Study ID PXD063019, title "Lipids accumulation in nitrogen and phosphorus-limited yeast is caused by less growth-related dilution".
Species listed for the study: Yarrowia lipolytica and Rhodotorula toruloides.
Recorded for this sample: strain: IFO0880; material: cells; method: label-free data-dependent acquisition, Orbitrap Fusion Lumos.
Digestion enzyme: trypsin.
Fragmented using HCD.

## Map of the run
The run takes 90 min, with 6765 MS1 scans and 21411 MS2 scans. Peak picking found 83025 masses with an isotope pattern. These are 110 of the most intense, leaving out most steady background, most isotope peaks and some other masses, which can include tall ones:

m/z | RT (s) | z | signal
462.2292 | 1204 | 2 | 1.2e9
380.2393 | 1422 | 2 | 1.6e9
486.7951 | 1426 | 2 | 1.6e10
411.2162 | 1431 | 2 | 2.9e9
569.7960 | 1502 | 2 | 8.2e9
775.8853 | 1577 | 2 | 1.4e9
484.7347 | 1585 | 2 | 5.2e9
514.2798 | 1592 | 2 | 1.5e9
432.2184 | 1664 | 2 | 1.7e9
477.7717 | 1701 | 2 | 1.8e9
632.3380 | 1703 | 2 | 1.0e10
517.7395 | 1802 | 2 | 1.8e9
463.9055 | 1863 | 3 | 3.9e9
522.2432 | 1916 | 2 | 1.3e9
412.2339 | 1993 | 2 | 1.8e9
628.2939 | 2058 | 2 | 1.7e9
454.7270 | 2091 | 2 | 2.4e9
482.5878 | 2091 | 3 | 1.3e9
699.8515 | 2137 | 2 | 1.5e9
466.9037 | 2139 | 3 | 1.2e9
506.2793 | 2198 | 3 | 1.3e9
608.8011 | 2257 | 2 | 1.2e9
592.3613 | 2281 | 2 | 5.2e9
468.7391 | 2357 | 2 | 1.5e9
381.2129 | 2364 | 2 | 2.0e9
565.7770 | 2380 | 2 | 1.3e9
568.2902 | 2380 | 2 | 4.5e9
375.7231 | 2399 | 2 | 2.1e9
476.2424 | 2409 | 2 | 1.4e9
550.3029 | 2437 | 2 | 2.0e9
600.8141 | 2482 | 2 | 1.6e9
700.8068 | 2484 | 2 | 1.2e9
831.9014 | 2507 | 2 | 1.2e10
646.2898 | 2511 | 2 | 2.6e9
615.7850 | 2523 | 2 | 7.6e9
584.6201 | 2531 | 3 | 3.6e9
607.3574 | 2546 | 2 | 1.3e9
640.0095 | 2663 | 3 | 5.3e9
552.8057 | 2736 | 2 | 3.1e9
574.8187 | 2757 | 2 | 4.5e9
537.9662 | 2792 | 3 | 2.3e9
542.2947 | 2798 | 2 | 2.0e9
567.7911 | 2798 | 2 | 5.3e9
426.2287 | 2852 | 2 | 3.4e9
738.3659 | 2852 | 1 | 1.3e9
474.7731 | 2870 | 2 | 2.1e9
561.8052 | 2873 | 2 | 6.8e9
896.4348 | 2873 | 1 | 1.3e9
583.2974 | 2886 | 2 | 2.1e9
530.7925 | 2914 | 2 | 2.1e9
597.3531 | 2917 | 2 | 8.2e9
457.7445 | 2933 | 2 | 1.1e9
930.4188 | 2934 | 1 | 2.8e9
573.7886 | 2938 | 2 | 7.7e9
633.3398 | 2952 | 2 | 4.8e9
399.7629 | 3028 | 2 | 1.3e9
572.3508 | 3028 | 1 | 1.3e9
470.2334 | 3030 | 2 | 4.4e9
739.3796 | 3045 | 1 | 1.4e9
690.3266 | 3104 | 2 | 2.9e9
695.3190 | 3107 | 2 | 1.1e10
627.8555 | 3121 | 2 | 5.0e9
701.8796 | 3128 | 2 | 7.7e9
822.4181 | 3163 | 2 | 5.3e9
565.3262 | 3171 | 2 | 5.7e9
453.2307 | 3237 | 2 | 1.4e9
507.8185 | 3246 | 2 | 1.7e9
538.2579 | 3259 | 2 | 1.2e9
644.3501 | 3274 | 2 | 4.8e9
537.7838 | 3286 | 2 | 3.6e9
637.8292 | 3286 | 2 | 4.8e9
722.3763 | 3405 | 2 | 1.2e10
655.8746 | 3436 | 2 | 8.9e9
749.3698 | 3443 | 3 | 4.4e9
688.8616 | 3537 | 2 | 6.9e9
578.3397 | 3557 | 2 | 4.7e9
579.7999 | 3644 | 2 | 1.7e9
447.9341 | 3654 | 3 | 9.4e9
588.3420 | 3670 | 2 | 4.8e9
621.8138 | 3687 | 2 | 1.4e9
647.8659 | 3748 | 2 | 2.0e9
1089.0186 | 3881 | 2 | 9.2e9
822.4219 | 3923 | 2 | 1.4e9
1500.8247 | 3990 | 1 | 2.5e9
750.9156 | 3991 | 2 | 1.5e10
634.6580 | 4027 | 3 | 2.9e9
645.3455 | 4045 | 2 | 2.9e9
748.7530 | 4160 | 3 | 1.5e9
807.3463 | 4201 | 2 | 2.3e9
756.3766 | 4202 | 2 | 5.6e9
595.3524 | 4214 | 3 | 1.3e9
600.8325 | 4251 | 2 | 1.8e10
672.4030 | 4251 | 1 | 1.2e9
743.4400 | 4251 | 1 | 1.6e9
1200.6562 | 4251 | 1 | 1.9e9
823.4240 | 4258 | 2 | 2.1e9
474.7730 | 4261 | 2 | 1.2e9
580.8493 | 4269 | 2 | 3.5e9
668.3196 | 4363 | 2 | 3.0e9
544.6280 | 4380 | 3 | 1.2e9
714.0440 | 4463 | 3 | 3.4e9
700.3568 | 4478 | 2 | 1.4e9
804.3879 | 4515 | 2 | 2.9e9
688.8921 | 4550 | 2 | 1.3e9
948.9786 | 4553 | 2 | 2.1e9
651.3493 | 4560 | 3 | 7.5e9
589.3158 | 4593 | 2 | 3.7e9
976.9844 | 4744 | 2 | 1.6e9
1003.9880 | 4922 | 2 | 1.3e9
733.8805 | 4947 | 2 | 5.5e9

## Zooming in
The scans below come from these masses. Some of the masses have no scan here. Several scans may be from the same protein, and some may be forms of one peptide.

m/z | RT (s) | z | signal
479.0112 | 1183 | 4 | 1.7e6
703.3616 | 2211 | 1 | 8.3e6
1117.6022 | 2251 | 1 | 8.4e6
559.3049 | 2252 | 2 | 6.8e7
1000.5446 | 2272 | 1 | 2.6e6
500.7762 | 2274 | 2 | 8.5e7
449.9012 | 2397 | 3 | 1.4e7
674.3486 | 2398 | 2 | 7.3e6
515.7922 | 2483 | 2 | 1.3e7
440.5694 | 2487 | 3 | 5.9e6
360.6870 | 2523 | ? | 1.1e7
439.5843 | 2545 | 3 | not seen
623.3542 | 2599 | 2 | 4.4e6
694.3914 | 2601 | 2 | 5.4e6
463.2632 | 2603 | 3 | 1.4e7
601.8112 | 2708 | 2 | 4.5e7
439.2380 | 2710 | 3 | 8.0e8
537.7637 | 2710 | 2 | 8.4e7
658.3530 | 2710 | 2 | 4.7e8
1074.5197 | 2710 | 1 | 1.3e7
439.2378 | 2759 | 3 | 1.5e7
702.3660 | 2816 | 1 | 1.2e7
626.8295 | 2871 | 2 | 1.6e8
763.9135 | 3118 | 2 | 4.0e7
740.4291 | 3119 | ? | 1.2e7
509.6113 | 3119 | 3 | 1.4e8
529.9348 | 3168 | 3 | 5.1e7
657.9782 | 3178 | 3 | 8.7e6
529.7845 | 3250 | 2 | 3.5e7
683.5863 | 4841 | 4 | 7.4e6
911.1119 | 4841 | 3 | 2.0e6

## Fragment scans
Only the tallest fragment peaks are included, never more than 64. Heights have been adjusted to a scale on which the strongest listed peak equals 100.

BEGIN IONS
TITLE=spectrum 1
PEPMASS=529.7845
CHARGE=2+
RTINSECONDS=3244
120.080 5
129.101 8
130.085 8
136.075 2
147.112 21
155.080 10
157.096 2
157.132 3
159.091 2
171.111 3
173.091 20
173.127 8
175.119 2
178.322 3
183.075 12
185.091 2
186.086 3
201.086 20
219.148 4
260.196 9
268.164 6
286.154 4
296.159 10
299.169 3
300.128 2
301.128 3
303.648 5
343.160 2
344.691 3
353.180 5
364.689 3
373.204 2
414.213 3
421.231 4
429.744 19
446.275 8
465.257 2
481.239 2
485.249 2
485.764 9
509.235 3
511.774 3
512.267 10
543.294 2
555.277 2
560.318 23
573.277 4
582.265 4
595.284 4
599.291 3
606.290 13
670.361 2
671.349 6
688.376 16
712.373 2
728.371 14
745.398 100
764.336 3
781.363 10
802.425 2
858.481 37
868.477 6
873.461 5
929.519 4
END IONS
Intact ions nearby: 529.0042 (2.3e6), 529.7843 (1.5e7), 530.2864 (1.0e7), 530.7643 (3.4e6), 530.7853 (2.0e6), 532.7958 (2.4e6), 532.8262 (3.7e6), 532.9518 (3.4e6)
First choice: EALGQNWLK
Estimated confidence: very high, 99%
Alternative assignments: nothing close
Protein: Vacuolar protein sorting-associated protein (AAT19DRAFT_12350, A0A2T0AFZ5)
Ions assigned:
y6: 745.398
y7: 858.481
y4: 560.318
y1: 147.112
a2: 173.091
b2: 201.086
y7²⁺: 429.744
y5: 688.376
y6-NH3: 728.371
b2-H2O: 183.075
b7-H2O: 781.363
b3-H2O: 296.159
y2: 260.196
y3: 446.275
y1-NH3: 130.085
y1-H2O: 129.101
y5-NH3: 671.349
b4-H2O: 353.180
y8: 929.519
b6-H2O: 595.284
y7-NH3²⁺: 421.231
int. NW: 301.128
int. NWL: 414.213
int. GQ: 186.086
int. LGQ: 299.169
int. LG: 171.111
y6-NH3²⁺: 364.689
y5²⁺: 344.691
int. GQN: 300.128
y6²⁺: 373.204
y8²⁺: 465.257
immonium W: 159.091
y4-NH3: 543.294
b5-H2O: 481.239

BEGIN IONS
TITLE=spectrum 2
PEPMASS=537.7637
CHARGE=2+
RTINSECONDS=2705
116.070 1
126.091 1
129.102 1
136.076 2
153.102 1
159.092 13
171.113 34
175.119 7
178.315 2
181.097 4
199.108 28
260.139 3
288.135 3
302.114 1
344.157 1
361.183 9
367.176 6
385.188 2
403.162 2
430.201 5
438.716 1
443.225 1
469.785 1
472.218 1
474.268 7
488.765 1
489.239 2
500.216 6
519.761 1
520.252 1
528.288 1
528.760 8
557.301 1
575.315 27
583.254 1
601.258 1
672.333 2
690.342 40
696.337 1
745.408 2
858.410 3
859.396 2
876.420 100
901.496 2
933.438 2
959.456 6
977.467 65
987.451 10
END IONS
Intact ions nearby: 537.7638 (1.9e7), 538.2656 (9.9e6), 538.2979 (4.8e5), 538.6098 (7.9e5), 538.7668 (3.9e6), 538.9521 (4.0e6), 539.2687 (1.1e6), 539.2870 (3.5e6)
First choice: PTWDTLGER
Estimated confidence: very high, 99%
Alternative assignments: nothing close
Protein: Protein disulfide-isomerase (FGENESH: predicted gene_13.52, A0A0K3CT26)
Ions assigned:
y7: 876.420
y8: 977.467
y6: 690.342
a2: 171.113
b2: 199.108
y5: 575.315
immonium W: 159.092
y3: 361.183
precursor-H2O²⁺: 528.760
y4: 474.268
y1: 175.119
y8-H2O: 959.456
b4: 500.216
b3-H2O: 367.176
y7-NH3²⁺: 430.201
b2-H2O: 181.097
int. TW-CO: 260.139
y7-H2O: 858.410
int. TW: 288.135
y8²⁺: 489.239
int. TWD: 403.162
y6-H2O: 672.333
y7-NH3: 859.396
b3: 385.188
y7²⁺: 438.716
y3-NH3: 344.157
b5-H2O: 583.254
a4: 472.218
int. WD: 302.114
b5: 601.258
b6-H2O: 696.337
y5-H2O: 557.301

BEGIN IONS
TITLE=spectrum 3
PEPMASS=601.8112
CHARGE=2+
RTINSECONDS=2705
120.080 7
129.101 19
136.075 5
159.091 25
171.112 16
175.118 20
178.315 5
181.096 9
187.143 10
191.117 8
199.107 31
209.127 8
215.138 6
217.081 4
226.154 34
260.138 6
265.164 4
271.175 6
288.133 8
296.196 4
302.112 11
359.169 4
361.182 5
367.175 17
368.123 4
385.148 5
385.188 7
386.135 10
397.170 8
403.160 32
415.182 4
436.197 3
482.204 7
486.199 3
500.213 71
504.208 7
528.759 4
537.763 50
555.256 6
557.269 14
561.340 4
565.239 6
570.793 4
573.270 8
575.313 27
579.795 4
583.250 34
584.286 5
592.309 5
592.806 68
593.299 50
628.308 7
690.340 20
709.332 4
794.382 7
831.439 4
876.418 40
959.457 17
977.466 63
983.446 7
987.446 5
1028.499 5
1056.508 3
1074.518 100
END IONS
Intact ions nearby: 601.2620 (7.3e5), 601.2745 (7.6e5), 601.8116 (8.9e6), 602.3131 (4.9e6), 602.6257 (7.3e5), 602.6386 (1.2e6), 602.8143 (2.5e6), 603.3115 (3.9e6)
Compared with scan 2, this peptide measures about 128.10 Da heavier. Recurring here: scan 2's y1, y3, y5, y6, y7 and y8. Shifted by that mass: that scan's b4 to 628.308 (b5 here).
First choice: KPTWDTLGER
Estimated confidence: very high, 99%
Alternative assignments: nothing close
Protein: Protein disulfide-isomerase (FGENESH: predicted gene_13.52, A0A0K3CT26)
Ions assigned:
y9: 1074.518
int. PTWD: 500.213
precursor-H2O²⁺: 592.806
y8: 977.466
y9²⁺: 537.763
precursor-NH3²⁺: 593.299
y7: 876.418
b2: 226.154
int. TWD: 403.160
int. PT: 199.107
y5: 575.313
immonium W: 159.091
y1: 175.118
y6: 690.340
y8-H2O: 959.457
int. PTW-H2O: 367.175
int. LG: 171.112
int. WD: 302.112
int. TL-CO: 187.143
int. PT-H2O: 181.096
int. TW: 288.133
b2-NH3: 209.127
b5: 628.308
int. PTW: 385.188
int. TWDT: 504.208
int. TW-CO: 260.138
int. TL: 215.138
int. TWD-H2O: 385.148
b9: 1028.499
y3: 361.182
y9-H2O²⁺: 528.759
int. DT: 217.081
y9-H2O: 1056.508

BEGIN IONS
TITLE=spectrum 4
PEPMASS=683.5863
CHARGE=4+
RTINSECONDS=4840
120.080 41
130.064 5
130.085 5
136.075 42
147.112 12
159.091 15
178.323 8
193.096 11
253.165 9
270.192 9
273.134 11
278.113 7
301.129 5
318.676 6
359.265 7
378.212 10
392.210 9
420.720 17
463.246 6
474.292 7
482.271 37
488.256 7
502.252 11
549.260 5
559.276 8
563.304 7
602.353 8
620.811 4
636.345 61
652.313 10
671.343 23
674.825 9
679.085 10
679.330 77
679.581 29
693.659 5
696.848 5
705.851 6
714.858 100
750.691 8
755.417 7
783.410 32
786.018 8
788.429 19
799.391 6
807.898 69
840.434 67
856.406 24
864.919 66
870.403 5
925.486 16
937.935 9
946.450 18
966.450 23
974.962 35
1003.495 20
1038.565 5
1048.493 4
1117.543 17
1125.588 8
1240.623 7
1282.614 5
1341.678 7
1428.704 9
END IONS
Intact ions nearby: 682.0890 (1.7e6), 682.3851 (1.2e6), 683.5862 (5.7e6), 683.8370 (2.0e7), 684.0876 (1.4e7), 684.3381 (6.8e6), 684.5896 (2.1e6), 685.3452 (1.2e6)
First choice: LRPDPGFGYNWSTDSLHWQDLVK
Estimated confidence: very high, 99%
Alternative assignments: nothing close
Protein: Vacuolar protein sorting-associated protein (AAT19DRAFT_12350, A0A2T0AFZ5)
Ions assigned:
y12²⁺: 714.858
precursor-NH3⁴⁺: 679.330
y13²⁺: 807.898
b8: 840.434
y14²⁺: 864.919
b6: 636.345
immonium Y: 136.075
immonium F: 120.080
b4: 482.271
y16²⁺: 974.962
b7: 783.410
precursor-NH3⁴⁺ iso1: 679.581
y14-NH3²⁺: 856.406
y16-NH3²⁺: 966.450
y11²⁺: 671.343
b9: 1003.495
y6: 788.429
y15²⁺: 946.450
b8²⁺: 420.720
b10: 1117.543
y7: 925.486
immonium W: 159.091
y1: 147.112
b9²⁺: 502.252
int. NW-CO: 273.134
precursor-H2O⁴⁺: 679.085
b11²⁺: 652.313
b2-NH3: 253.165
b7²⁺: 392.210
y12: 1428.704
y15-NH3²⁺: 937.935
b2: 270.192
y19³⁺: 750.691
b10²⁺: 559.276
y5: 602.353
y9²⁺: 563.304
a7: 755.417
y10: 1240.623
y4: 474.292
int. YN: 278.113
y3: 359.265
y11: 1341.678
y12-H2O²⁺: 705.851
y13-NH3²⁺: 799.391
y7²⁺: 463.246
b6²⁺: 318.676
int. NW: 301.129
y8: 1038.565
y1-NH3: 130.085
y17²⁺: 1048.493

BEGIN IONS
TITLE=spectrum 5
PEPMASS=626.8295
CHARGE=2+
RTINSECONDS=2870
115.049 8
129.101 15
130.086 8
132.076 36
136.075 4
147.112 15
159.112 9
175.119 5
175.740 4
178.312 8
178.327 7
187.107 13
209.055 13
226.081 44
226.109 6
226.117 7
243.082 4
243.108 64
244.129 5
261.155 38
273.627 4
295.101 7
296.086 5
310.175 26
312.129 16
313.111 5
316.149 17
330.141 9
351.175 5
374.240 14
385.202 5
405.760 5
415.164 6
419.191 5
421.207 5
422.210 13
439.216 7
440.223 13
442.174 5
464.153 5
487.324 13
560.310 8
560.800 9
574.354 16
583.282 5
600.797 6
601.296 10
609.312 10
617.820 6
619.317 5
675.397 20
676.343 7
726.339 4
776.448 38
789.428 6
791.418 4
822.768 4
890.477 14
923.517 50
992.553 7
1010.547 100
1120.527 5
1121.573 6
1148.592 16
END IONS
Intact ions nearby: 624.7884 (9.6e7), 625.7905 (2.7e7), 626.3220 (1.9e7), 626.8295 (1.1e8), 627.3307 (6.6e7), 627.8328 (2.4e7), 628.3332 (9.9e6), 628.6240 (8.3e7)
First choice: NQSFTTSLINK
Estimated confidence: very high, 99%
Alternative assignments: nothing close
Protein: Vacuolar protein sorting-associated protein (AAT19DRAFT_12350, A0A2T0AFZ5)
Ions assigned:
y9: 1010.547
b2: 243.108
y8: 923.517
b2-NH3: 226.081
y7: 776.448
y2: 261.155
y6: 675.397
b3-H2O: 312.129
y5: 574.354
y1: 147.112
y1-H2O: 129.101
y3: 374.240
y4: 487.324
y10-H2O²⁺: 560.800
b3: 330.141
y1-NH3: 130.086
y10-NH3: 1121.573
precursor-H2O²⁺: 617.820
y2-NH3: 244.129
b3-NH3: 313.111

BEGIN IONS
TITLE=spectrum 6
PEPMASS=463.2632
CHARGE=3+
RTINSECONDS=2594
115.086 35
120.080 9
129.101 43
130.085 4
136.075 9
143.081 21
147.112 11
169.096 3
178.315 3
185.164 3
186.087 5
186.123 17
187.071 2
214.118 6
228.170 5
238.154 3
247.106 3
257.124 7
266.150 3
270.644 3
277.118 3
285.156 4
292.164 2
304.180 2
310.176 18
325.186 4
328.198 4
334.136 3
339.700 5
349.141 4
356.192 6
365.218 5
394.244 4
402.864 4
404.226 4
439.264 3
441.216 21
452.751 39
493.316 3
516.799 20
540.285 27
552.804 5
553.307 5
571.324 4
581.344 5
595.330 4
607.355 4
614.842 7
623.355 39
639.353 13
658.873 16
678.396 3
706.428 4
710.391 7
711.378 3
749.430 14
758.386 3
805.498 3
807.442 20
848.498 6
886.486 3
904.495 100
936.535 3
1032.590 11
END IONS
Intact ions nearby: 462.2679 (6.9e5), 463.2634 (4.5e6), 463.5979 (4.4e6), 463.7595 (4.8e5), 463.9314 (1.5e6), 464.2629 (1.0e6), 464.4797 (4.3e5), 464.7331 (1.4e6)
First choice: AANVKPPAVVMYK
Estimated confidence: very high, 99%
Alternative assignments: nothing close
Protein: Protein disulfide-isomerase (FGENESH: predicted gene_13.52, A0A0K3CT26)
Ions assigned:
y8: 904.495
y1-H2O: 129.101
y11²⁺: 623.355
y8²⁺: 452.751
a2: 115.086
y4: 540.285
y3: 441.216
b2: 143.081
y7: 807.442
y9²⁺: 516.799
y2: 310.176
int. NV-CO: 186.123
y12²⁺: 658.873
b8: 749.430
y5: 639.353
y1: 147.112
y9: 1032.590
immonium Y: 136.075
y11-NH3²⁺: 614.842
b3: 257.124
y6: 710.391
b4: 356.192
b9: 848.498
int. NV: 214.118
int. AN: 186.087
int. VK: 228.170
int. PPAV: 365.218
b6: 581.344
b7²⁺: 339.700
y1-NH3: 130.085
int. KPPA: 394.244
int. PPAVVM: 595.330
y7²⁺: 404.226
a4: 328.198
int. ANV: 285.156
y4²⁺: 270.644
int. PA: 169.096
int. PPA: 266.150
b7: 678.396
int. NVKP: 439.264
y2-H2O: 292.164

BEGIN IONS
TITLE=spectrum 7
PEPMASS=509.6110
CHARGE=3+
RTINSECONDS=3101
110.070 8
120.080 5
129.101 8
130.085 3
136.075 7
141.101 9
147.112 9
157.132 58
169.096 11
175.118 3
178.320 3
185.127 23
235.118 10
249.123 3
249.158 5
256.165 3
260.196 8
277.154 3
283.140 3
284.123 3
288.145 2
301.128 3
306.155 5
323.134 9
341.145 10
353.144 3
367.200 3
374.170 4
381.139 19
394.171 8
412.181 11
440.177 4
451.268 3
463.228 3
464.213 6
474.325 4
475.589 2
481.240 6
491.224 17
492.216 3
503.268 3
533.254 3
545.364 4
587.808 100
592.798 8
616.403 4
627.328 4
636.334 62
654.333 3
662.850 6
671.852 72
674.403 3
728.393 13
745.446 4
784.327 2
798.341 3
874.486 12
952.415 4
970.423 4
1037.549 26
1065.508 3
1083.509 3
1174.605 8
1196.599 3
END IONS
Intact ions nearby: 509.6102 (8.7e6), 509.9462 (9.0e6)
First choice: ALAPHYEEAATILK
Estimated confidence: very high, 99%
Alternative assignments: nothing close
Protein: Protein disulfide-isomerase (FGENESH: predicted gene_13.52, A0A0K3CT26)
Ions assigned:
y10²⁺: 587.808
y12²⁺: 671.852
y11²⁺: 636.334
a2: 157.132
y9: 1037.549
b2: 185.127
y13²⁺: 728.393
y8: 874.486
int. AP: 169.096
int. PH: 235.118
y1: 147.112
int. AP-CO: 141.101
y2: 260.196
y1-H2O: 129.101
immonium H: 110.070
y10: 1174.605
immonium Y: 136.075
y12-H2O²⁺: 662.850
int. APH: 306.155
y7: 745.446
y5: 545.364
y11-H2O²⁺: 627.328
y4: 474.325
y6: 616.403
y1-NH3: 130.085
int. HY: 301.128
b3: 256.165

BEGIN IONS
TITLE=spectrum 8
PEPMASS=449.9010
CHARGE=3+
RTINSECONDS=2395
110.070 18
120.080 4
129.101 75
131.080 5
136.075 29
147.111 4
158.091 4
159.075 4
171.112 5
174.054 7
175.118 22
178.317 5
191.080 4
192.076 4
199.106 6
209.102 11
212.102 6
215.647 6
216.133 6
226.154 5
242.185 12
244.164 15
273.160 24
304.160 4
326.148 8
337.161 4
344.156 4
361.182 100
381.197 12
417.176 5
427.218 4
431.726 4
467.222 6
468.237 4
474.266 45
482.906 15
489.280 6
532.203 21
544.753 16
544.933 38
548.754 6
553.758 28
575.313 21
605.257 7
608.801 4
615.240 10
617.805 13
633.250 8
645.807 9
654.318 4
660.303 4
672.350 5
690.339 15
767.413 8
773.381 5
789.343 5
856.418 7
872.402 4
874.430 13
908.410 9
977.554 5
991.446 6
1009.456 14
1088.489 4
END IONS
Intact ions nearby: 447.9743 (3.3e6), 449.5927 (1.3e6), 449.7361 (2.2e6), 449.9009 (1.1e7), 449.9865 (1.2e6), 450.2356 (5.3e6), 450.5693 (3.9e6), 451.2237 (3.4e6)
Relative to scan 3, the neutral mass is about 145.07 Da heavier. The peaks in common include that scan's y1, y3, y5 and y6. Moved by the same mass: that scan's b5 to 773.381 (b6 here).
First choice: LKPTW(diox)DTLGER
Estimated confidence: high, 90%
Alternative assignments: nothing close
Protein: Protein disulfide-isomerase (FGENESH: predicted gene_13.52, A0A0K3CT26)
Ions assigned:
y3: 361.182
y4: 474.266
y9²⁺: 553.758
y1: 175.118
y5: 575.313
int. PTW(diox)D: 532.203
y9-H2O²⁺: 544.753
y6: 690.339
y8: 1009.456
y10²⁺: 617.805
b7: 874.430
b2: 242.185
y7: 908.410
int. PTW(diox)DT: 633.250
b7-H2O: 856.418
y8-H2O: 991.446
int. PT: 199.106
int. LG: 171.112
int. PTW(diox): 417.176
int. KP: 226.154
b6: 773.381
y2: 304.160
y3-NH3: 344.156
y6-NH3²⁺: 337.161
y1-NH3: 158.091
y10-H2O²⁺: 608.801
y9-H2O: 1088.489

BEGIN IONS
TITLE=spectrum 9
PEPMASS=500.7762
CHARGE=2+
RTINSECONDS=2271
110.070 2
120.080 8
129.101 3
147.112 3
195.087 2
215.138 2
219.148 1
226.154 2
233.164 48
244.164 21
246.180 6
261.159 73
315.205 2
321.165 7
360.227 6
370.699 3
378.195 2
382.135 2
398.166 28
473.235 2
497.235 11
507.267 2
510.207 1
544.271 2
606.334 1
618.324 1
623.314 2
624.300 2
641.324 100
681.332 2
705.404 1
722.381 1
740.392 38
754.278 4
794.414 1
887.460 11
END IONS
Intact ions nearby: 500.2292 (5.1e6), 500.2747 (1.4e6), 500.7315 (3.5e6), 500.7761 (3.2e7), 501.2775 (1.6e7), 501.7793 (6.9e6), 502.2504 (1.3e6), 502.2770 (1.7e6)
First choice: IFVPANDPK
Estimated confidence: very high, 99%
Alternative assignments: nothing close
Protein: Protein disulfide-isomerase (FGENESH: predicted gene_13.52, A0A0K3CT26)
Ions assigned:
y6: 641.324
b2: 261.159
a2: 233.164
y7: 740.392
int. PAND: 398.166
y2: 244.164
y8: 887.460
immonium F: 120.080
y6²⁺: 321.165
b3: 360.227
y7²⁺: 370.699
y1: 147.112
y1-H2O: 129.101
y5: 544.271
y6-NH3: 624.300
y6-H2O: 623.314
y4: 473.235
y2-H2O: 226.154
y7-H2O: 722.381

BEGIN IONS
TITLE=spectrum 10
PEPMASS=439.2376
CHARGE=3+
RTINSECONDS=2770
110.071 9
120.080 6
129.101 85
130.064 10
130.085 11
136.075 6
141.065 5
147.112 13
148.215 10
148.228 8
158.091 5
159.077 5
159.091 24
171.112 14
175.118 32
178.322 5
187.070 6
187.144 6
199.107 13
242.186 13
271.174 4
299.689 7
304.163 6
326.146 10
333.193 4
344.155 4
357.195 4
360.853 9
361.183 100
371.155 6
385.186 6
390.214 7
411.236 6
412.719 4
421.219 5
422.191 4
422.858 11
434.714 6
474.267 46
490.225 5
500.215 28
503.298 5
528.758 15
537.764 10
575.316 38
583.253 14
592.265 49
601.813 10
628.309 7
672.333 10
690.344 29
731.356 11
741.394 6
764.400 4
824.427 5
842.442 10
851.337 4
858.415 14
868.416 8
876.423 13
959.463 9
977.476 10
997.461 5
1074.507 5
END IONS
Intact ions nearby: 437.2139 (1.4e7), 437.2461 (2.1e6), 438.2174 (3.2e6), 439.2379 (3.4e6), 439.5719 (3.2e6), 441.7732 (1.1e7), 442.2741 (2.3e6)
Compared with scan 8, this peptide measures about 31.99 Da lighter. Shared peaks include scan 8's b2, y1, y2, y3, y4, y5 and y6. Shifted by that mass, divided by the ion's charge: that scan's b6 to 741.394, b7 to 842.442, y7 to 876.423, y8 to 977.476, y9²⁺ to 537.764.
First choice: LKPTWDTLGER
Estimated confidence: very high, 99%
Alternative assignments: nothing close
Protein: Protein disulfide-isomerase (FGENESH: predicted gene_13.52, A0A0K3CT26)
Ions assigned:
y3: 361.183
y4: 474.267
y5: 575.316
y1: 175.118
y6: 690.344
int. PTWD: 500.215
immonium W: 159.091
y9-H2O²⁺: 528.758
int. LG: 171.112
y7-H2O: 858.415
int. PT: 199.107
y7: 876.423
b2: 242.186
b7: 842.442
y6-H2O: 672.333
y8: 977.476
y10²⁺: 601.813
y9²⁺: 537.764
y8-H2O: 959.463
int. GE: 187.070
b6: 741.394
int. PTW: 385.186
y2: 304.163
int. GE-CO: 159.077
y1-NH3: 158.091
b7-H2O: 824.427
y3-NH3: 344.155
b7-H2O²⁺: 412.719

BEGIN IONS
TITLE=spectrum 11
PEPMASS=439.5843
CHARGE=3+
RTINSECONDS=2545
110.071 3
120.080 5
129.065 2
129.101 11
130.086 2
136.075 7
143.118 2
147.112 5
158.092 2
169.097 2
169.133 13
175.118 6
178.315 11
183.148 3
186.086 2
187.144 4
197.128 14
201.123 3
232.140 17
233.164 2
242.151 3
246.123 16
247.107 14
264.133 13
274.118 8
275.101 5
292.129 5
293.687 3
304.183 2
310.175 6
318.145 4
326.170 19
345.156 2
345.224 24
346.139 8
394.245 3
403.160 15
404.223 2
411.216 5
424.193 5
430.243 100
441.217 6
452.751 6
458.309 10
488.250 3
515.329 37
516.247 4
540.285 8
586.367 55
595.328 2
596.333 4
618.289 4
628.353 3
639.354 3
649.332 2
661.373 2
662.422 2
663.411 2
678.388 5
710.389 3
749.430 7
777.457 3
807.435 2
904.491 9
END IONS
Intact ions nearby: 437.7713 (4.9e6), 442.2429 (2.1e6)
Compared with scan 6, the neutral mass is about 71.04 Da lighter. Recurring here: that scan's y3, y4, y5, y6, y7, y7²⁺, y8 and y8²⁺. Shifted by that mass, divided by the ion's charge: scan 6's b3 to 186.086 (b2 here), b7²⁺ to 304.183 (b6²⁺ here), b8 to 678.388 (b7 here), b9 to 777.457 (b8 here).
First choice: ANVKPPAVVMYK
Estimated confidence: high, 90%
Alternative assignments: nothing close
Protein: Protein disulfide-isomerase (FGENESH: predicted gene_13.52, A0A0K3CT26)
Ions assigned:
y1-H2O: 129.101
y8: 904.491
y4: 540.285
immonium Y: 136.075
y3: 441.217
y2: 310.175
y8²⁺: 452.751
y3-NH3: 424.193
b7: 678.388
y1: 147.112
y5: 639.354
b8: 777.457
y6: 710.389
b2: 186.086
y1-NH3: 130.086
y7: 807.435
b7-NH3: 661.373
b6²⁺: 304.183
a2: 158.092
y7²⁺: 404.223

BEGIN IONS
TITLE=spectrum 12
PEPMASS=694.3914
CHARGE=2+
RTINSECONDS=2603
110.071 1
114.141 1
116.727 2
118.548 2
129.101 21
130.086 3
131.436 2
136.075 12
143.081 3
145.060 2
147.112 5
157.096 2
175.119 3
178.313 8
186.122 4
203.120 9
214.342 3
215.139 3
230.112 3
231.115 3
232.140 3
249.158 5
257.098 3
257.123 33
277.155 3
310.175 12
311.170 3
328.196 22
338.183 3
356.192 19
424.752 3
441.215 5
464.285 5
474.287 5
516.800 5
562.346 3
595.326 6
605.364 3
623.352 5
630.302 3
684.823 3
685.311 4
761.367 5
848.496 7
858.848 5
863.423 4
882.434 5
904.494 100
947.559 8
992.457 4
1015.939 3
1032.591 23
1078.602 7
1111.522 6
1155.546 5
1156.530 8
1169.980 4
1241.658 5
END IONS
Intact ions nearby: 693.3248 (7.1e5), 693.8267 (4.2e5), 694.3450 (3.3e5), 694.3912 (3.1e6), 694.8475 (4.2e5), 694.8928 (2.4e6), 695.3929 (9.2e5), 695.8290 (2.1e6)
The same neutral mass as scan 6, in a different charge state and at about the same time. The peaks in common include scan 6's b9, y1, y2, y3, y8, y9, y9²⁺ and y11²⁺.
First choice: AANVKPPAVVMYK
Estimated confidence: very high, 99%
Alternative assignments: nothing close
Protein: Protein disulfide-isomerase (FGENESH: predicted gene_13.52, A0A0K3CT26)
Ions assigned:
y8: 904.494
b3: 257.123
y9: 1032.591
a4: 328.196
y1-H2O: 129.101
b4: 356.192
y2: 310.175
immonium Y: 136.075
int. VM-CO: 203.120
b10: 947.559
b11: 1078.602
b9: 848.496
int. PPAVVM: 595.326
y3: 441.215
y11²⁺: 623.352
int. PPAVV: 464.285
b10²⁺: 474.287
y9²⁺: 516.800
y1: 147.112
b12: 1241.658
b9²⁺: 424.752
int. VM: 231.115
b4-H2O: 338.183
y1-NH3: 130.086
b2: 143.081

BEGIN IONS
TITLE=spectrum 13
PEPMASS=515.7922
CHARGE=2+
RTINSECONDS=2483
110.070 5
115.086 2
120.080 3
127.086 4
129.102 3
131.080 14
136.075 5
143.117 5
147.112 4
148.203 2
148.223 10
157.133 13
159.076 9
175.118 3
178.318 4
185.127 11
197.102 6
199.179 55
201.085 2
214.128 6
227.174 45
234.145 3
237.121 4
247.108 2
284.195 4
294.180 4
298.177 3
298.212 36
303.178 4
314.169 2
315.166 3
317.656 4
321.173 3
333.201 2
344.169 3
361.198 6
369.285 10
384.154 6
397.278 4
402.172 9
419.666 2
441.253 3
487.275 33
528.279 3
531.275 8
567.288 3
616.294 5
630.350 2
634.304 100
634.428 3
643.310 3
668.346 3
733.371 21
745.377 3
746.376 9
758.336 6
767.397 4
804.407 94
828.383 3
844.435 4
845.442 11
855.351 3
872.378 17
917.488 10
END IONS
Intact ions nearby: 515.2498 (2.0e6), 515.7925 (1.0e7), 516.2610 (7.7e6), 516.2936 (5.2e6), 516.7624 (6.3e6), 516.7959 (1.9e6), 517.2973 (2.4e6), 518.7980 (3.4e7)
First choice: LLAVPTDSSK
Estimated confidence: very high, 99%
Alternative assignments: nothing close
Protein: Vacuolar protein sorting-associated protein (AAT19DRAFT_12350, A0A2T0AFZ5)
Ions assigned:
y6: 634.304
y8: 804.407
a2: 199.179
b2: 227.174
b3: 298.212
y7: 733.371
int. LA-CO: 157.133
int. LA: 185.127
a4: 369.285
y9: 917.488
y6-H2O: 616.294
b4: 397.278
y6²⁺: 317.656
y1: 147.112
int. LAV: 284.195
y1-H2O: 129.102
y3: 321.173
y2: 234.145
int. VPT: 298.177

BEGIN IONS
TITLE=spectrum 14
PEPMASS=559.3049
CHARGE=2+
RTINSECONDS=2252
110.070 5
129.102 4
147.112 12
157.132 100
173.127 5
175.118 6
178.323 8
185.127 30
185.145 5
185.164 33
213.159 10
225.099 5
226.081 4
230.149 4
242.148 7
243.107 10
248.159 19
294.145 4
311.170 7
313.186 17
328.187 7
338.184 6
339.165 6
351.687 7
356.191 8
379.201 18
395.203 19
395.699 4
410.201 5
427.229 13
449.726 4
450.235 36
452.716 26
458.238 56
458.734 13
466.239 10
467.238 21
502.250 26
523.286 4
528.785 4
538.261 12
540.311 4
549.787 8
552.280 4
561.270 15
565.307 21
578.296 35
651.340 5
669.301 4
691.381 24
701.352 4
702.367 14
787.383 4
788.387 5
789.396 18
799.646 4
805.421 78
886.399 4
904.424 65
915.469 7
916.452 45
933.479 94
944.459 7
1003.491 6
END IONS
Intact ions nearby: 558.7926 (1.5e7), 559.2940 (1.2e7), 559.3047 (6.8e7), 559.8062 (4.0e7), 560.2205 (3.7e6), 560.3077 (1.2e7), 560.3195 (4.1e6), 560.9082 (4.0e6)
First choice: AIQNIQAMTK
Estimated confidence: very high, 99%
Alternative assignments: nothing close
Protein: Protein disulfide-isomerase (FGENESH: predicted gene_13.52, A0A0K3CT26)
Ions assigned:
a2: 157.132
y8: 933.479
y7: 805.421
y8-H2O²⁺: 458.238
y8-NH3: 916.452
y4: 450.235
y5: 578.296
b2: 185.127
y6: 691.381
y8²⁺: 467.238
y2: 248.159
y3: 379.201
b3: 313.186
y5-NH3: 561.270
b4: 427.229
y8-NH3²⁺: 458.734
y1: 147.112
int. QN: 243.107
int. IQN: 356.191
y8-H2O: 915.469
int. IQ: 242.148
b6-NH3: 651.340
b4-NH3: 410.201
y7-NH3: 788.387
b5-NH3: 523.286
b5: 540.311
y2-H2O: 230.149
y1-H2O: 129.102

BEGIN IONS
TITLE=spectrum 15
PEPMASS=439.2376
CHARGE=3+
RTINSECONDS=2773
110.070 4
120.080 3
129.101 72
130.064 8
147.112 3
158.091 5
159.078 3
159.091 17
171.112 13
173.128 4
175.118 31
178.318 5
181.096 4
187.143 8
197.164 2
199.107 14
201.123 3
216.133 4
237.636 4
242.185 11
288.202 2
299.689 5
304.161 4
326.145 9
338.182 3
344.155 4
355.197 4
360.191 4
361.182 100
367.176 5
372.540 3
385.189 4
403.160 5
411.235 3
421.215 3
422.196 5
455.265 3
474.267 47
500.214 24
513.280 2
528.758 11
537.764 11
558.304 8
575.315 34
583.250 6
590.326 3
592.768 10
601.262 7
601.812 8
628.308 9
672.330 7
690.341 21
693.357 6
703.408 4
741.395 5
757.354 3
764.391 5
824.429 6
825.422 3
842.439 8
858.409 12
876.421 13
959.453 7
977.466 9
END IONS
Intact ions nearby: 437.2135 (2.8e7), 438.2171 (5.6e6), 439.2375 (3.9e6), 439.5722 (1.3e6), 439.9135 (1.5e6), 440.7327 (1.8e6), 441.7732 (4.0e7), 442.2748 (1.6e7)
The same precursor as scan 10 and at about the same time. Shared peaks include that scan's y3, y4, y5, y6, y7, y8, y9²⁺ and y10²⁺.
First choice: LKPTWDTLGER
Estimated confidence: very high, 99%
Alternative assignments: nothing close
Protein: Protein disulfide-isomerase (FGENESH: predicted gene_13.52, A0A0K3CT26)
Ions assigned:
y3: 361.182
y4: 474.267
y5: 575.315
y1: 175.118
int. PTWD: 500.214
y6: 690.341
immonium W: 159.091
int. PT: 199.107
int. LG: 171.112
y7: 876.421
y7-H2O: 858.409
y9-H2O²⁺: 528.758
y9²⁺: 537.764
b2: 242.185
y8: 977.466
b7: 842.439
y10²⁺: 601.812
y8-H2O: 959.453
y6-H2O: 672.330
int. PTWDT: 601.262
b7-H2O: 824.429
b6: 741.395
y1-NH3: 158.091
int. PTW-H2O: 367.176
int. TWD: 403.160
y2: 304.161
y3²⁺: 181.096
y3-NH3: 344.155
int. PTW: 385.189
y4²⁺: 237.636
b7-NH3: 825.422
int. KPTW: 513.280

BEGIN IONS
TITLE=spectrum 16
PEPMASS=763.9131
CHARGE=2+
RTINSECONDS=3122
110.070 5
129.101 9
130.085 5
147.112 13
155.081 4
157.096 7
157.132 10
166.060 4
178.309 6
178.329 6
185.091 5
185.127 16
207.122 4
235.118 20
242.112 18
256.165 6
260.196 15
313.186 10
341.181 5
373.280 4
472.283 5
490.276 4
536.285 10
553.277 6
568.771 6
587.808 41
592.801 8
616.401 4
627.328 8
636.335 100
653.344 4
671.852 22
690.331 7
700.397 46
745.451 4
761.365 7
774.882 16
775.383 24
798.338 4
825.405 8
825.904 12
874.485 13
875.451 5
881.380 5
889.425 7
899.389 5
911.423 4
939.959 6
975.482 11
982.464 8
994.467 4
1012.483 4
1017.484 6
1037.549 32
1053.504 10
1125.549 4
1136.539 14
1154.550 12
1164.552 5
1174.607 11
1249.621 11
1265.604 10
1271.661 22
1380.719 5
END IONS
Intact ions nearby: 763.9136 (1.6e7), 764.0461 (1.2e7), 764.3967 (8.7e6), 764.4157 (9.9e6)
The same neutral mass as scan 7, at another charge and at about the same time. Shared peaks include that scan's y6, y7, y8, y9, y10, y10²⁺, y11²⁺ and y12²⁺.
First choice: ALAPHYEEAATILK
Estimated confidence: very high, 99%
Alternative assignments: nothing close
Protein: Protein disulfide-isomerase (FGENESH: predicted gene_13.52, A0A0K3CT26)
Ions assigned:
y11²⁺: 636.335
y10²⁺: 587.808
y9: 1037.549
y12²⁺: 671.852
y11: 1271.661
int. PH: 235.118
b2: 185.127
y2: 260.196
b11-H2O: 1136.539
y8: 874.485
y1: 147.112
b11: 1154.550
y10: 1174.607
b12-H2O: 1249.621
a2: 157.132
b10: 1053.504
y1-H2O: 129.101
y11-H2O²⁺: 627.328
b9: 982.464
b11-H2O²⁺: 568.771
b3: 256.165
y1-NH3: 130.085
immonium H: 110.070
b13: 1380.719
b6: 653.344
b8: 911.423
b5: 490.276
y6: 616.401
y3: 373.280
int. PH-CO: 207.122
y7: 745.451
Likely co-fragmented peptide: SPGVAEVTPSVTFQQAHYQSR (3+), giving b2 185.091, b3 242.112, b4 341.181, y5 690.331, y6 761.365, y7 889.425, y8 1017.484, y9 1164.552, y10 1265.604

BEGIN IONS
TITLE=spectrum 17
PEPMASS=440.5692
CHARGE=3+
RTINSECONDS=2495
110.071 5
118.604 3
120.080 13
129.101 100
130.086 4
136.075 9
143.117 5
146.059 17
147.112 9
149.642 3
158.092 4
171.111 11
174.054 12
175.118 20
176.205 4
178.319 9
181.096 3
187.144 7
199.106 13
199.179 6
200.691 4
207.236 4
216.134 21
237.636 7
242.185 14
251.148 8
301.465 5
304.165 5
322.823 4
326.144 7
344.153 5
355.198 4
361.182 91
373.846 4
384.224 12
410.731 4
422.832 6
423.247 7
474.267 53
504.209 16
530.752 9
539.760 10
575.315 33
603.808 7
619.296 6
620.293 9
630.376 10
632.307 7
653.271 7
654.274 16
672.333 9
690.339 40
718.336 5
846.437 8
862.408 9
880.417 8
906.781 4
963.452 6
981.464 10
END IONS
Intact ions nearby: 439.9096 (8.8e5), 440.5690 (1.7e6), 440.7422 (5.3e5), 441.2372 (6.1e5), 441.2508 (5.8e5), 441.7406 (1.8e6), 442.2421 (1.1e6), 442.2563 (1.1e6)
Against scan 10, this peptide measures about 3.99 Da heavier. The peaks in common include that scan's b2, y1, y2, y3, y4, y5 and y6. Moved by the same mass, divided by the ion's charge: that scan's b7 to 846.437, y7 to 880.417, y8 to 981.464, y9²⁺ to 539.760, y10²⁺ to 603.808.
First choice: LKPTW(kyn)DTLGER
Estimated confidence: high, 90%
Alternative assignments: nothing close
Protein: Protein disulfide-isomerase (FGENESH: predicted gene_13.52, A0A0K3CT26)
Ions assigned:
y3: 361.182
y4: 474.267
y6: 690.339
y5: 575.315
y1: 175.118
int. PTW(kyn)D: 504.209
b2: 242.185
int. PT: 199.106
int. LG: 171.111
y9²⁺: 539.760
y8: 981.464
y9-H2O²⁺: 530.752
y7-H2O: 862.408
y6-H2O: 672.333
y7: 880.417
b7: 846.437
y4²⁺: 237.636
y10²⁺: 603.808
y8-H2O: 963.452
y2: 304.165
int. LG-CO: 143.117
y3-NH3: 344.153
int. PTW(kyn)DTL: 718.336
y1-NH3: 158.092
y3²⁺: 181.096

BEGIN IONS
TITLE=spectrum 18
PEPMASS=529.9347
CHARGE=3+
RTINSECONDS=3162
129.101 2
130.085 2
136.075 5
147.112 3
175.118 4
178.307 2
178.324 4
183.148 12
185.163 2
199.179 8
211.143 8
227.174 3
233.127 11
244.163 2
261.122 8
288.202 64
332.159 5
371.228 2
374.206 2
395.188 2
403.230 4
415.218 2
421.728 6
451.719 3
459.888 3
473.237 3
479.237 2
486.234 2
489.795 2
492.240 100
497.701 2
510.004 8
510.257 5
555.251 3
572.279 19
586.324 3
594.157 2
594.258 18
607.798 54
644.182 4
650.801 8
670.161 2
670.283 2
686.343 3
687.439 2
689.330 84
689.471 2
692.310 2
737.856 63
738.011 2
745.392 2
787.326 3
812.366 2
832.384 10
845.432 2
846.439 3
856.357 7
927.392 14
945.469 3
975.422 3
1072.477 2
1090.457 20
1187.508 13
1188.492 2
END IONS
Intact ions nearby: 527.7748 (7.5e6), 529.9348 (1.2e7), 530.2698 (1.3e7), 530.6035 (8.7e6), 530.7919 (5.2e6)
First choice: LPYAWDRPADDIR
Estimated confidence: very high, 99%
Alternative assignments: nothing close
Protein: Vacuolar protein sorting-associated protein (AAT19DRAFT_12350, A0A2T0AFZ5)
Ions assigned:
y12³⁺: 492.240
y11²⁺: 689.330
y2: 288.202
y12²⁺: 737.856
y10²⁺: 607.798
y9²⁺: 572.279
a2: 183.148
int. PY-CO: 233.127
int. PY: 261.122
b11²⁺: 650.801
b2: 211.143
y7²⁺: 421.728
int. PYA: 332.159
immonium Y: 136.075
y3: 403.230
y1: 175.118
y6: 686.343
y11³⁺: 459.888
y8²⁺: 479.237
b3: 374.206

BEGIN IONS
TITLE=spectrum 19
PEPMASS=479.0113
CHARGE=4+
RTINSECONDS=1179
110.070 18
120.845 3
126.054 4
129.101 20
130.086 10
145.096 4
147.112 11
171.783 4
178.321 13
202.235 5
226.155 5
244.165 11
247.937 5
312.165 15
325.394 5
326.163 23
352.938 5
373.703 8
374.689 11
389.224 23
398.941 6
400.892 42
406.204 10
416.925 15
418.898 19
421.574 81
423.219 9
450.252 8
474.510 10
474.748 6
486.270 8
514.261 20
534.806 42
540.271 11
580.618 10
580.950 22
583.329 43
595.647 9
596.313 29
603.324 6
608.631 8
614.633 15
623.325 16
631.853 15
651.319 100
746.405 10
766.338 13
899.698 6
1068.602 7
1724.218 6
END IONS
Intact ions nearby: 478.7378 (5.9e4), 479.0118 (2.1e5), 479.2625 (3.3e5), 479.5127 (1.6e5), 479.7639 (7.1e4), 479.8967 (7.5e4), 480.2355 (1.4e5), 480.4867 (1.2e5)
First choice: DRIEHPPPPKPQTTTAK
Estimated confidence: high, 90%
Alternative assignments: nothing close
Protein: Vacuolar protein sorting-associated protein (AAT19DRAFT_12350, A0A2T0AFZ5)
Ions assigned:
b5: 651.319
y12³⁺: 421.574
y11²⁺: 583.329
y10²⁺: 534.806
b5²⁺: 326.163
y11³⁺: 389.224
y1-H2O: 129.101
b4: 514.261
immonium H: 110.070
a5: 623.325
y12²⁺: 631.853
y1: 147.112
b6²⁺: 374.689
y1-NH3: 130.086
precursor-H2O⁴⁺: 474.510
y7: 746.405
b7²⁺: 423.219
y7²⁺: 373.703
y16⁴⁺: 450.252
y10: 1068.602
precursor-NH3⁴⁺: 474.748
int. PK: 226.155

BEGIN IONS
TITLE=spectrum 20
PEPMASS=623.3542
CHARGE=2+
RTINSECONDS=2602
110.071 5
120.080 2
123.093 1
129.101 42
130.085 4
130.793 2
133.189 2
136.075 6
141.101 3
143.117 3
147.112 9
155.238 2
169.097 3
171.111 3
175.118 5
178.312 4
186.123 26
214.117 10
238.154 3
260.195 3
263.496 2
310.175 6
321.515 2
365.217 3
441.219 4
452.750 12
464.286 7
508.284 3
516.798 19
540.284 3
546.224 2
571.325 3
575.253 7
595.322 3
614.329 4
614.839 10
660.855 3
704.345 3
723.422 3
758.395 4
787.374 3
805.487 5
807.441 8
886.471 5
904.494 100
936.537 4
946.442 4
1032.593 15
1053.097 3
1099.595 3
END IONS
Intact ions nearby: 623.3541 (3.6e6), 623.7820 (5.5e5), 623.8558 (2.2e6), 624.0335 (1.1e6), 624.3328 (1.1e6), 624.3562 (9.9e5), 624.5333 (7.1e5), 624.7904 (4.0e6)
Relative to scan 11, this peptide measures about 71.04 Da lighter. Shared peaks include scan 11's y1, y2, y3, y4, y7, y8 and y8²⁺.
First choice: NVKPPAVVMYK
Estimated confidence: very high, 99%
Alternative assignments: nothing close
Protein: Protein disulfide-isomerase (FGENESH: predicted gene_13.52, A0A0K3CT26)
Ions assigned:
y8: 904.494
y1-H2O: 129.101
a2: 186.123
y9²⁺: 516.798
y9: 1032.593
y8²⁺: 452.750
precursor-NH3²⁺: 614.839
b2: 214.117
y1: 147.112
y7: 807.441
int. PPAVV: 464.286
immonium Y: 136.075
y2: 310.175
b8: 805.487
b9: 936.537
y3: 441.219
y1-NH3: 130.085
int. PPAVVM: 595.322
int. PPAV: 365.217
int. AV-CO: 143.117
b10: 1099.595
y4: 540.284
int. PA-CO: 141.101
y9-NH3²⁺: 508.284
int. PA: 169.097
int. AV: 171.111

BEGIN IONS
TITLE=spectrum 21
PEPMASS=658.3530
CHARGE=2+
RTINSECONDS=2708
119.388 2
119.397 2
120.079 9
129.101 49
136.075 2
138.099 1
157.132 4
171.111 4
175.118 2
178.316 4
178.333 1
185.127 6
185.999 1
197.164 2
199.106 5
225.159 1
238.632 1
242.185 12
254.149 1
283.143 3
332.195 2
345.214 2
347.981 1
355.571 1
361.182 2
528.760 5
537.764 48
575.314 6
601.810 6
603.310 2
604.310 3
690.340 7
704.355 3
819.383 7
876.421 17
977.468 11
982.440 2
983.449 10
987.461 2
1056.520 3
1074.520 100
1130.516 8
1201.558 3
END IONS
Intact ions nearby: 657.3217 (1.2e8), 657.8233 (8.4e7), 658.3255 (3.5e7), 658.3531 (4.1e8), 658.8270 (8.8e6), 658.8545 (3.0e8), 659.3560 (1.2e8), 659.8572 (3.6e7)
The same neutral mass as scan 10, in a different charge state. Shared peaks include scan 10's y1, y3, y5, y6, y7, y8, y9²⁺ and y10²⁺.
First choice: LKPTWDTLGER
Estimated confidence: very high, 99%
Alternative assignments: nothing close
Protein: Protein disulfide-isomerase (FGENESH: predicted gene_13.52, A0A0K3CT26)
Ions assigned:
y9: 1074.520
y9²⁺: 537.764
y7: 876.421
b2: 242.185
y8: 977.468
y6: 690.340
y10²⁺: 601.810
y5: 575.314
int. PT: 199.106
y9-H2O²⁺: 528.760
int. LG: 171.111
y1: 175.118
y3: 361.182
b2-NH3: 225.159
Likely co-fragmented peptide: LAFYDTGSNPTK (2+), giving b2 185.127, b3 332.195, y3 345.214, y6 603.310, y7 704.355, y8 819.383, y9 982.440

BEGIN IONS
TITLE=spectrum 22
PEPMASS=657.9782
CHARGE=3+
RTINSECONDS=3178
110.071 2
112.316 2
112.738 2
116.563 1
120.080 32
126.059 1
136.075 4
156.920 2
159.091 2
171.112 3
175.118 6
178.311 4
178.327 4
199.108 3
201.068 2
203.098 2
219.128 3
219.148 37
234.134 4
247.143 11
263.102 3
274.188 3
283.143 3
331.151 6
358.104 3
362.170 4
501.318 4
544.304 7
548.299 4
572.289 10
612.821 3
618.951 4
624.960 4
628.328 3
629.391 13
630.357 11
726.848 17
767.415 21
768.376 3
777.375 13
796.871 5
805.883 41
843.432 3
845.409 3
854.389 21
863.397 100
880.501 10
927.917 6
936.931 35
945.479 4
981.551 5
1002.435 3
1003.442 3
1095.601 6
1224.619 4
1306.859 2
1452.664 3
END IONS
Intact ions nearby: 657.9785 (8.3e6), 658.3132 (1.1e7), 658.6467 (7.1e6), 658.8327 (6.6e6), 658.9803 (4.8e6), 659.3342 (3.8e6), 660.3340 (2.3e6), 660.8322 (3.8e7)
First choice: VFDGTC(nem)ENTLHEQVVR
Estimated confidence: very high, 99%
Alternative assignments: nothing close
Protein: Vacuolar protein sorting-associated protein (AAT19DRAFT_12350, A0A2T0AFZ5)
Ions assigned:
y14²⁺: 863.397
y13²⁺: 805.883
a2: 219.148
y15²⁺: 936.931
immonium F: 120.080
y14-H2O²⁺: 854.389
y6: 767.415
y11²⁺: 726.848
y12²⁺: 777.375
y5: 630.357
b2: 247.143
y7: 880.501
y1: 175.118
y9: 1095.601
y15-H2O²⁺: 927.917
y8: 981.551
y13-H2O²⁺: 796.871
y15³⁺: 624.960
y10: 1224.619
b3: 362.170
y9²⁺: 548.299
y4: 501.318
y10²⁺: 612.821
int. FD: 263.102
y12-H2O²⁺: 768.376
y2: 274.188
immonium H: 110.071

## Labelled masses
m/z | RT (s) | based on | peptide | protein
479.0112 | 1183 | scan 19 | DRIEHPPPPKPQTTTAK | Vacuolar protein sorting-associated protein (A0A2T0AFZ5)
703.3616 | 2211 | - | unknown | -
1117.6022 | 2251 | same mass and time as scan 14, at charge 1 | AIQNIQAMTK | Protein disulfide-isomerase (A0A0K3CT26)
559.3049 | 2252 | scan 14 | AIQNIQAMTK | Protein disulfide-isomerase (A0A0K3CT26)
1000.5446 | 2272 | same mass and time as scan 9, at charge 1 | IFVPANDPK | Protein disulfide-isomerase (A0A0K3CT26)
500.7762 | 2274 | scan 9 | IFVPANDPK | Protein disulfide-isomerase (A0A0K3CT26)
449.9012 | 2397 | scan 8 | LKPTW(diox)DTLGER | Protein disulfide-isomerase (A0A0K3CT26)
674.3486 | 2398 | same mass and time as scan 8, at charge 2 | LKPTW(diox)DTLGER | Protein disulfide-isomerase (A0A0K3CT26)
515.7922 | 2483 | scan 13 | LLAVPTDSSK | Vacuolar protein sorting-associated protein (A0A2T0AFZ5)
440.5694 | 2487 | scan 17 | LKPTW(kyn)DTLGER | Protein disulfide-isomerase (A0A0K3CT26)
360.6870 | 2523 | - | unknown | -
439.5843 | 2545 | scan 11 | ANVKPPAVVMYK | Protein disulfide-isomerase (A0A0K3CT26)
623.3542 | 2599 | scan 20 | NVKPPAVVMYK | Protein disulfide-isomerase (A0A0K3CT26)
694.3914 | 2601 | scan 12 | AANVKPPAVVMYK | Protein disulfide-isomerase (A0A0K3CT26)
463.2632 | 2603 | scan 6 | AANVKPPAVVMYK | Protein disulfide-isomerase (A0A0K3CT26)
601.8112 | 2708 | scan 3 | KPTWDTLGER | Protein disulfide-isomerase (A0A0K3CT26)
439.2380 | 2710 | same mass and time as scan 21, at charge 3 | LKPTWDTLGER | Protein disulfide-isomerase (A0A0K3CT26)
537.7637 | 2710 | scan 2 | PTWDTLGER | Protein disulfide-isomerase (A0A0K3CT26)
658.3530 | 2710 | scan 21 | LKPTWDTLGER | Protein disulfide-isomerase (A0A0K3CT26)
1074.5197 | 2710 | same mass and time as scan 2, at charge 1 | PTWDTLGER | Protein disulfide-isomerase (A0A0K3CT26)
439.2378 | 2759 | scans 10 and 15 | LKPTWDTLGER | Protein disulfide-isomerase (A0A0K3CT26)
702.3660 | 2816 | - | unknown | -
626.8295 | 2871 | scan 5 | NQSFTTSLINK | Vacuolar protein sorting-associated protein (A0A2T0AFZ5)
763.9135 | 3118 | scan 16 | ALAPHYEEAATILK | Protein disulfide-isomerase (A0A0K3CT26)
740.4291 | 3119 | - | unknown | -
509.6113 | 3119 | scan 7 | ALAPHYEEAATILK | Protein disulfide-isomerase (A0A0K3CT26)
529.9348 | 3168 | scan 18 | LPYAWDRPADDIR | Vacuolar protein sorting-associated protein (A0A2T0AFZ5)
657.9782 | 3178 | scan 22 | VFDGTC(nem)ENTLHEQVVR | Vacuolar protein sorting-associated protein (A0A2T0AFZ5)
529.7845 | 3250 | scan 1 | EALGQNWLK | Vacuolar protein sorting-associated protein (A0A2T0AFZ5)
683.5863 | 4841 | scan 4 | LRPDPGFGYNWSTDSLHWQDLVK | Vacuolar protein sorting-associated protein (A0A2T0AFZ5)
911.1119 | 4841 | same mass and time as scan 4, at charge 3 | LRPDPGFGYNWSTDSLHWQDLVK | Vacuolar protein sorting-associated protein (A0A2T0AFZ5)

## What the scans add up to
- Scans 1, 4, 5, 13, 18, 19 and 22: 7 peptides of Vacuolar protein sorting-associated protein (AAT19DRAFT_12350, A0A2T0AFZ5). These scans cover residues 88-97, 137-147, 410-426, 545-560, 2106-2128, 2542-2554 and 3098-3106 of its 3211 residues.
- Scans 2, 3, 6, 7, 8, 9, 10, 11, 12, 14, 15, 16, 17, 20 and 21: 9 peptides of Protein disulfide-isomerase (FGENESH: predicted gene_13.52, A0A0K3CT26). These scans cover residues 106-119, 238-250, 301-309, 356-365 and 441-451 of its 795 residues.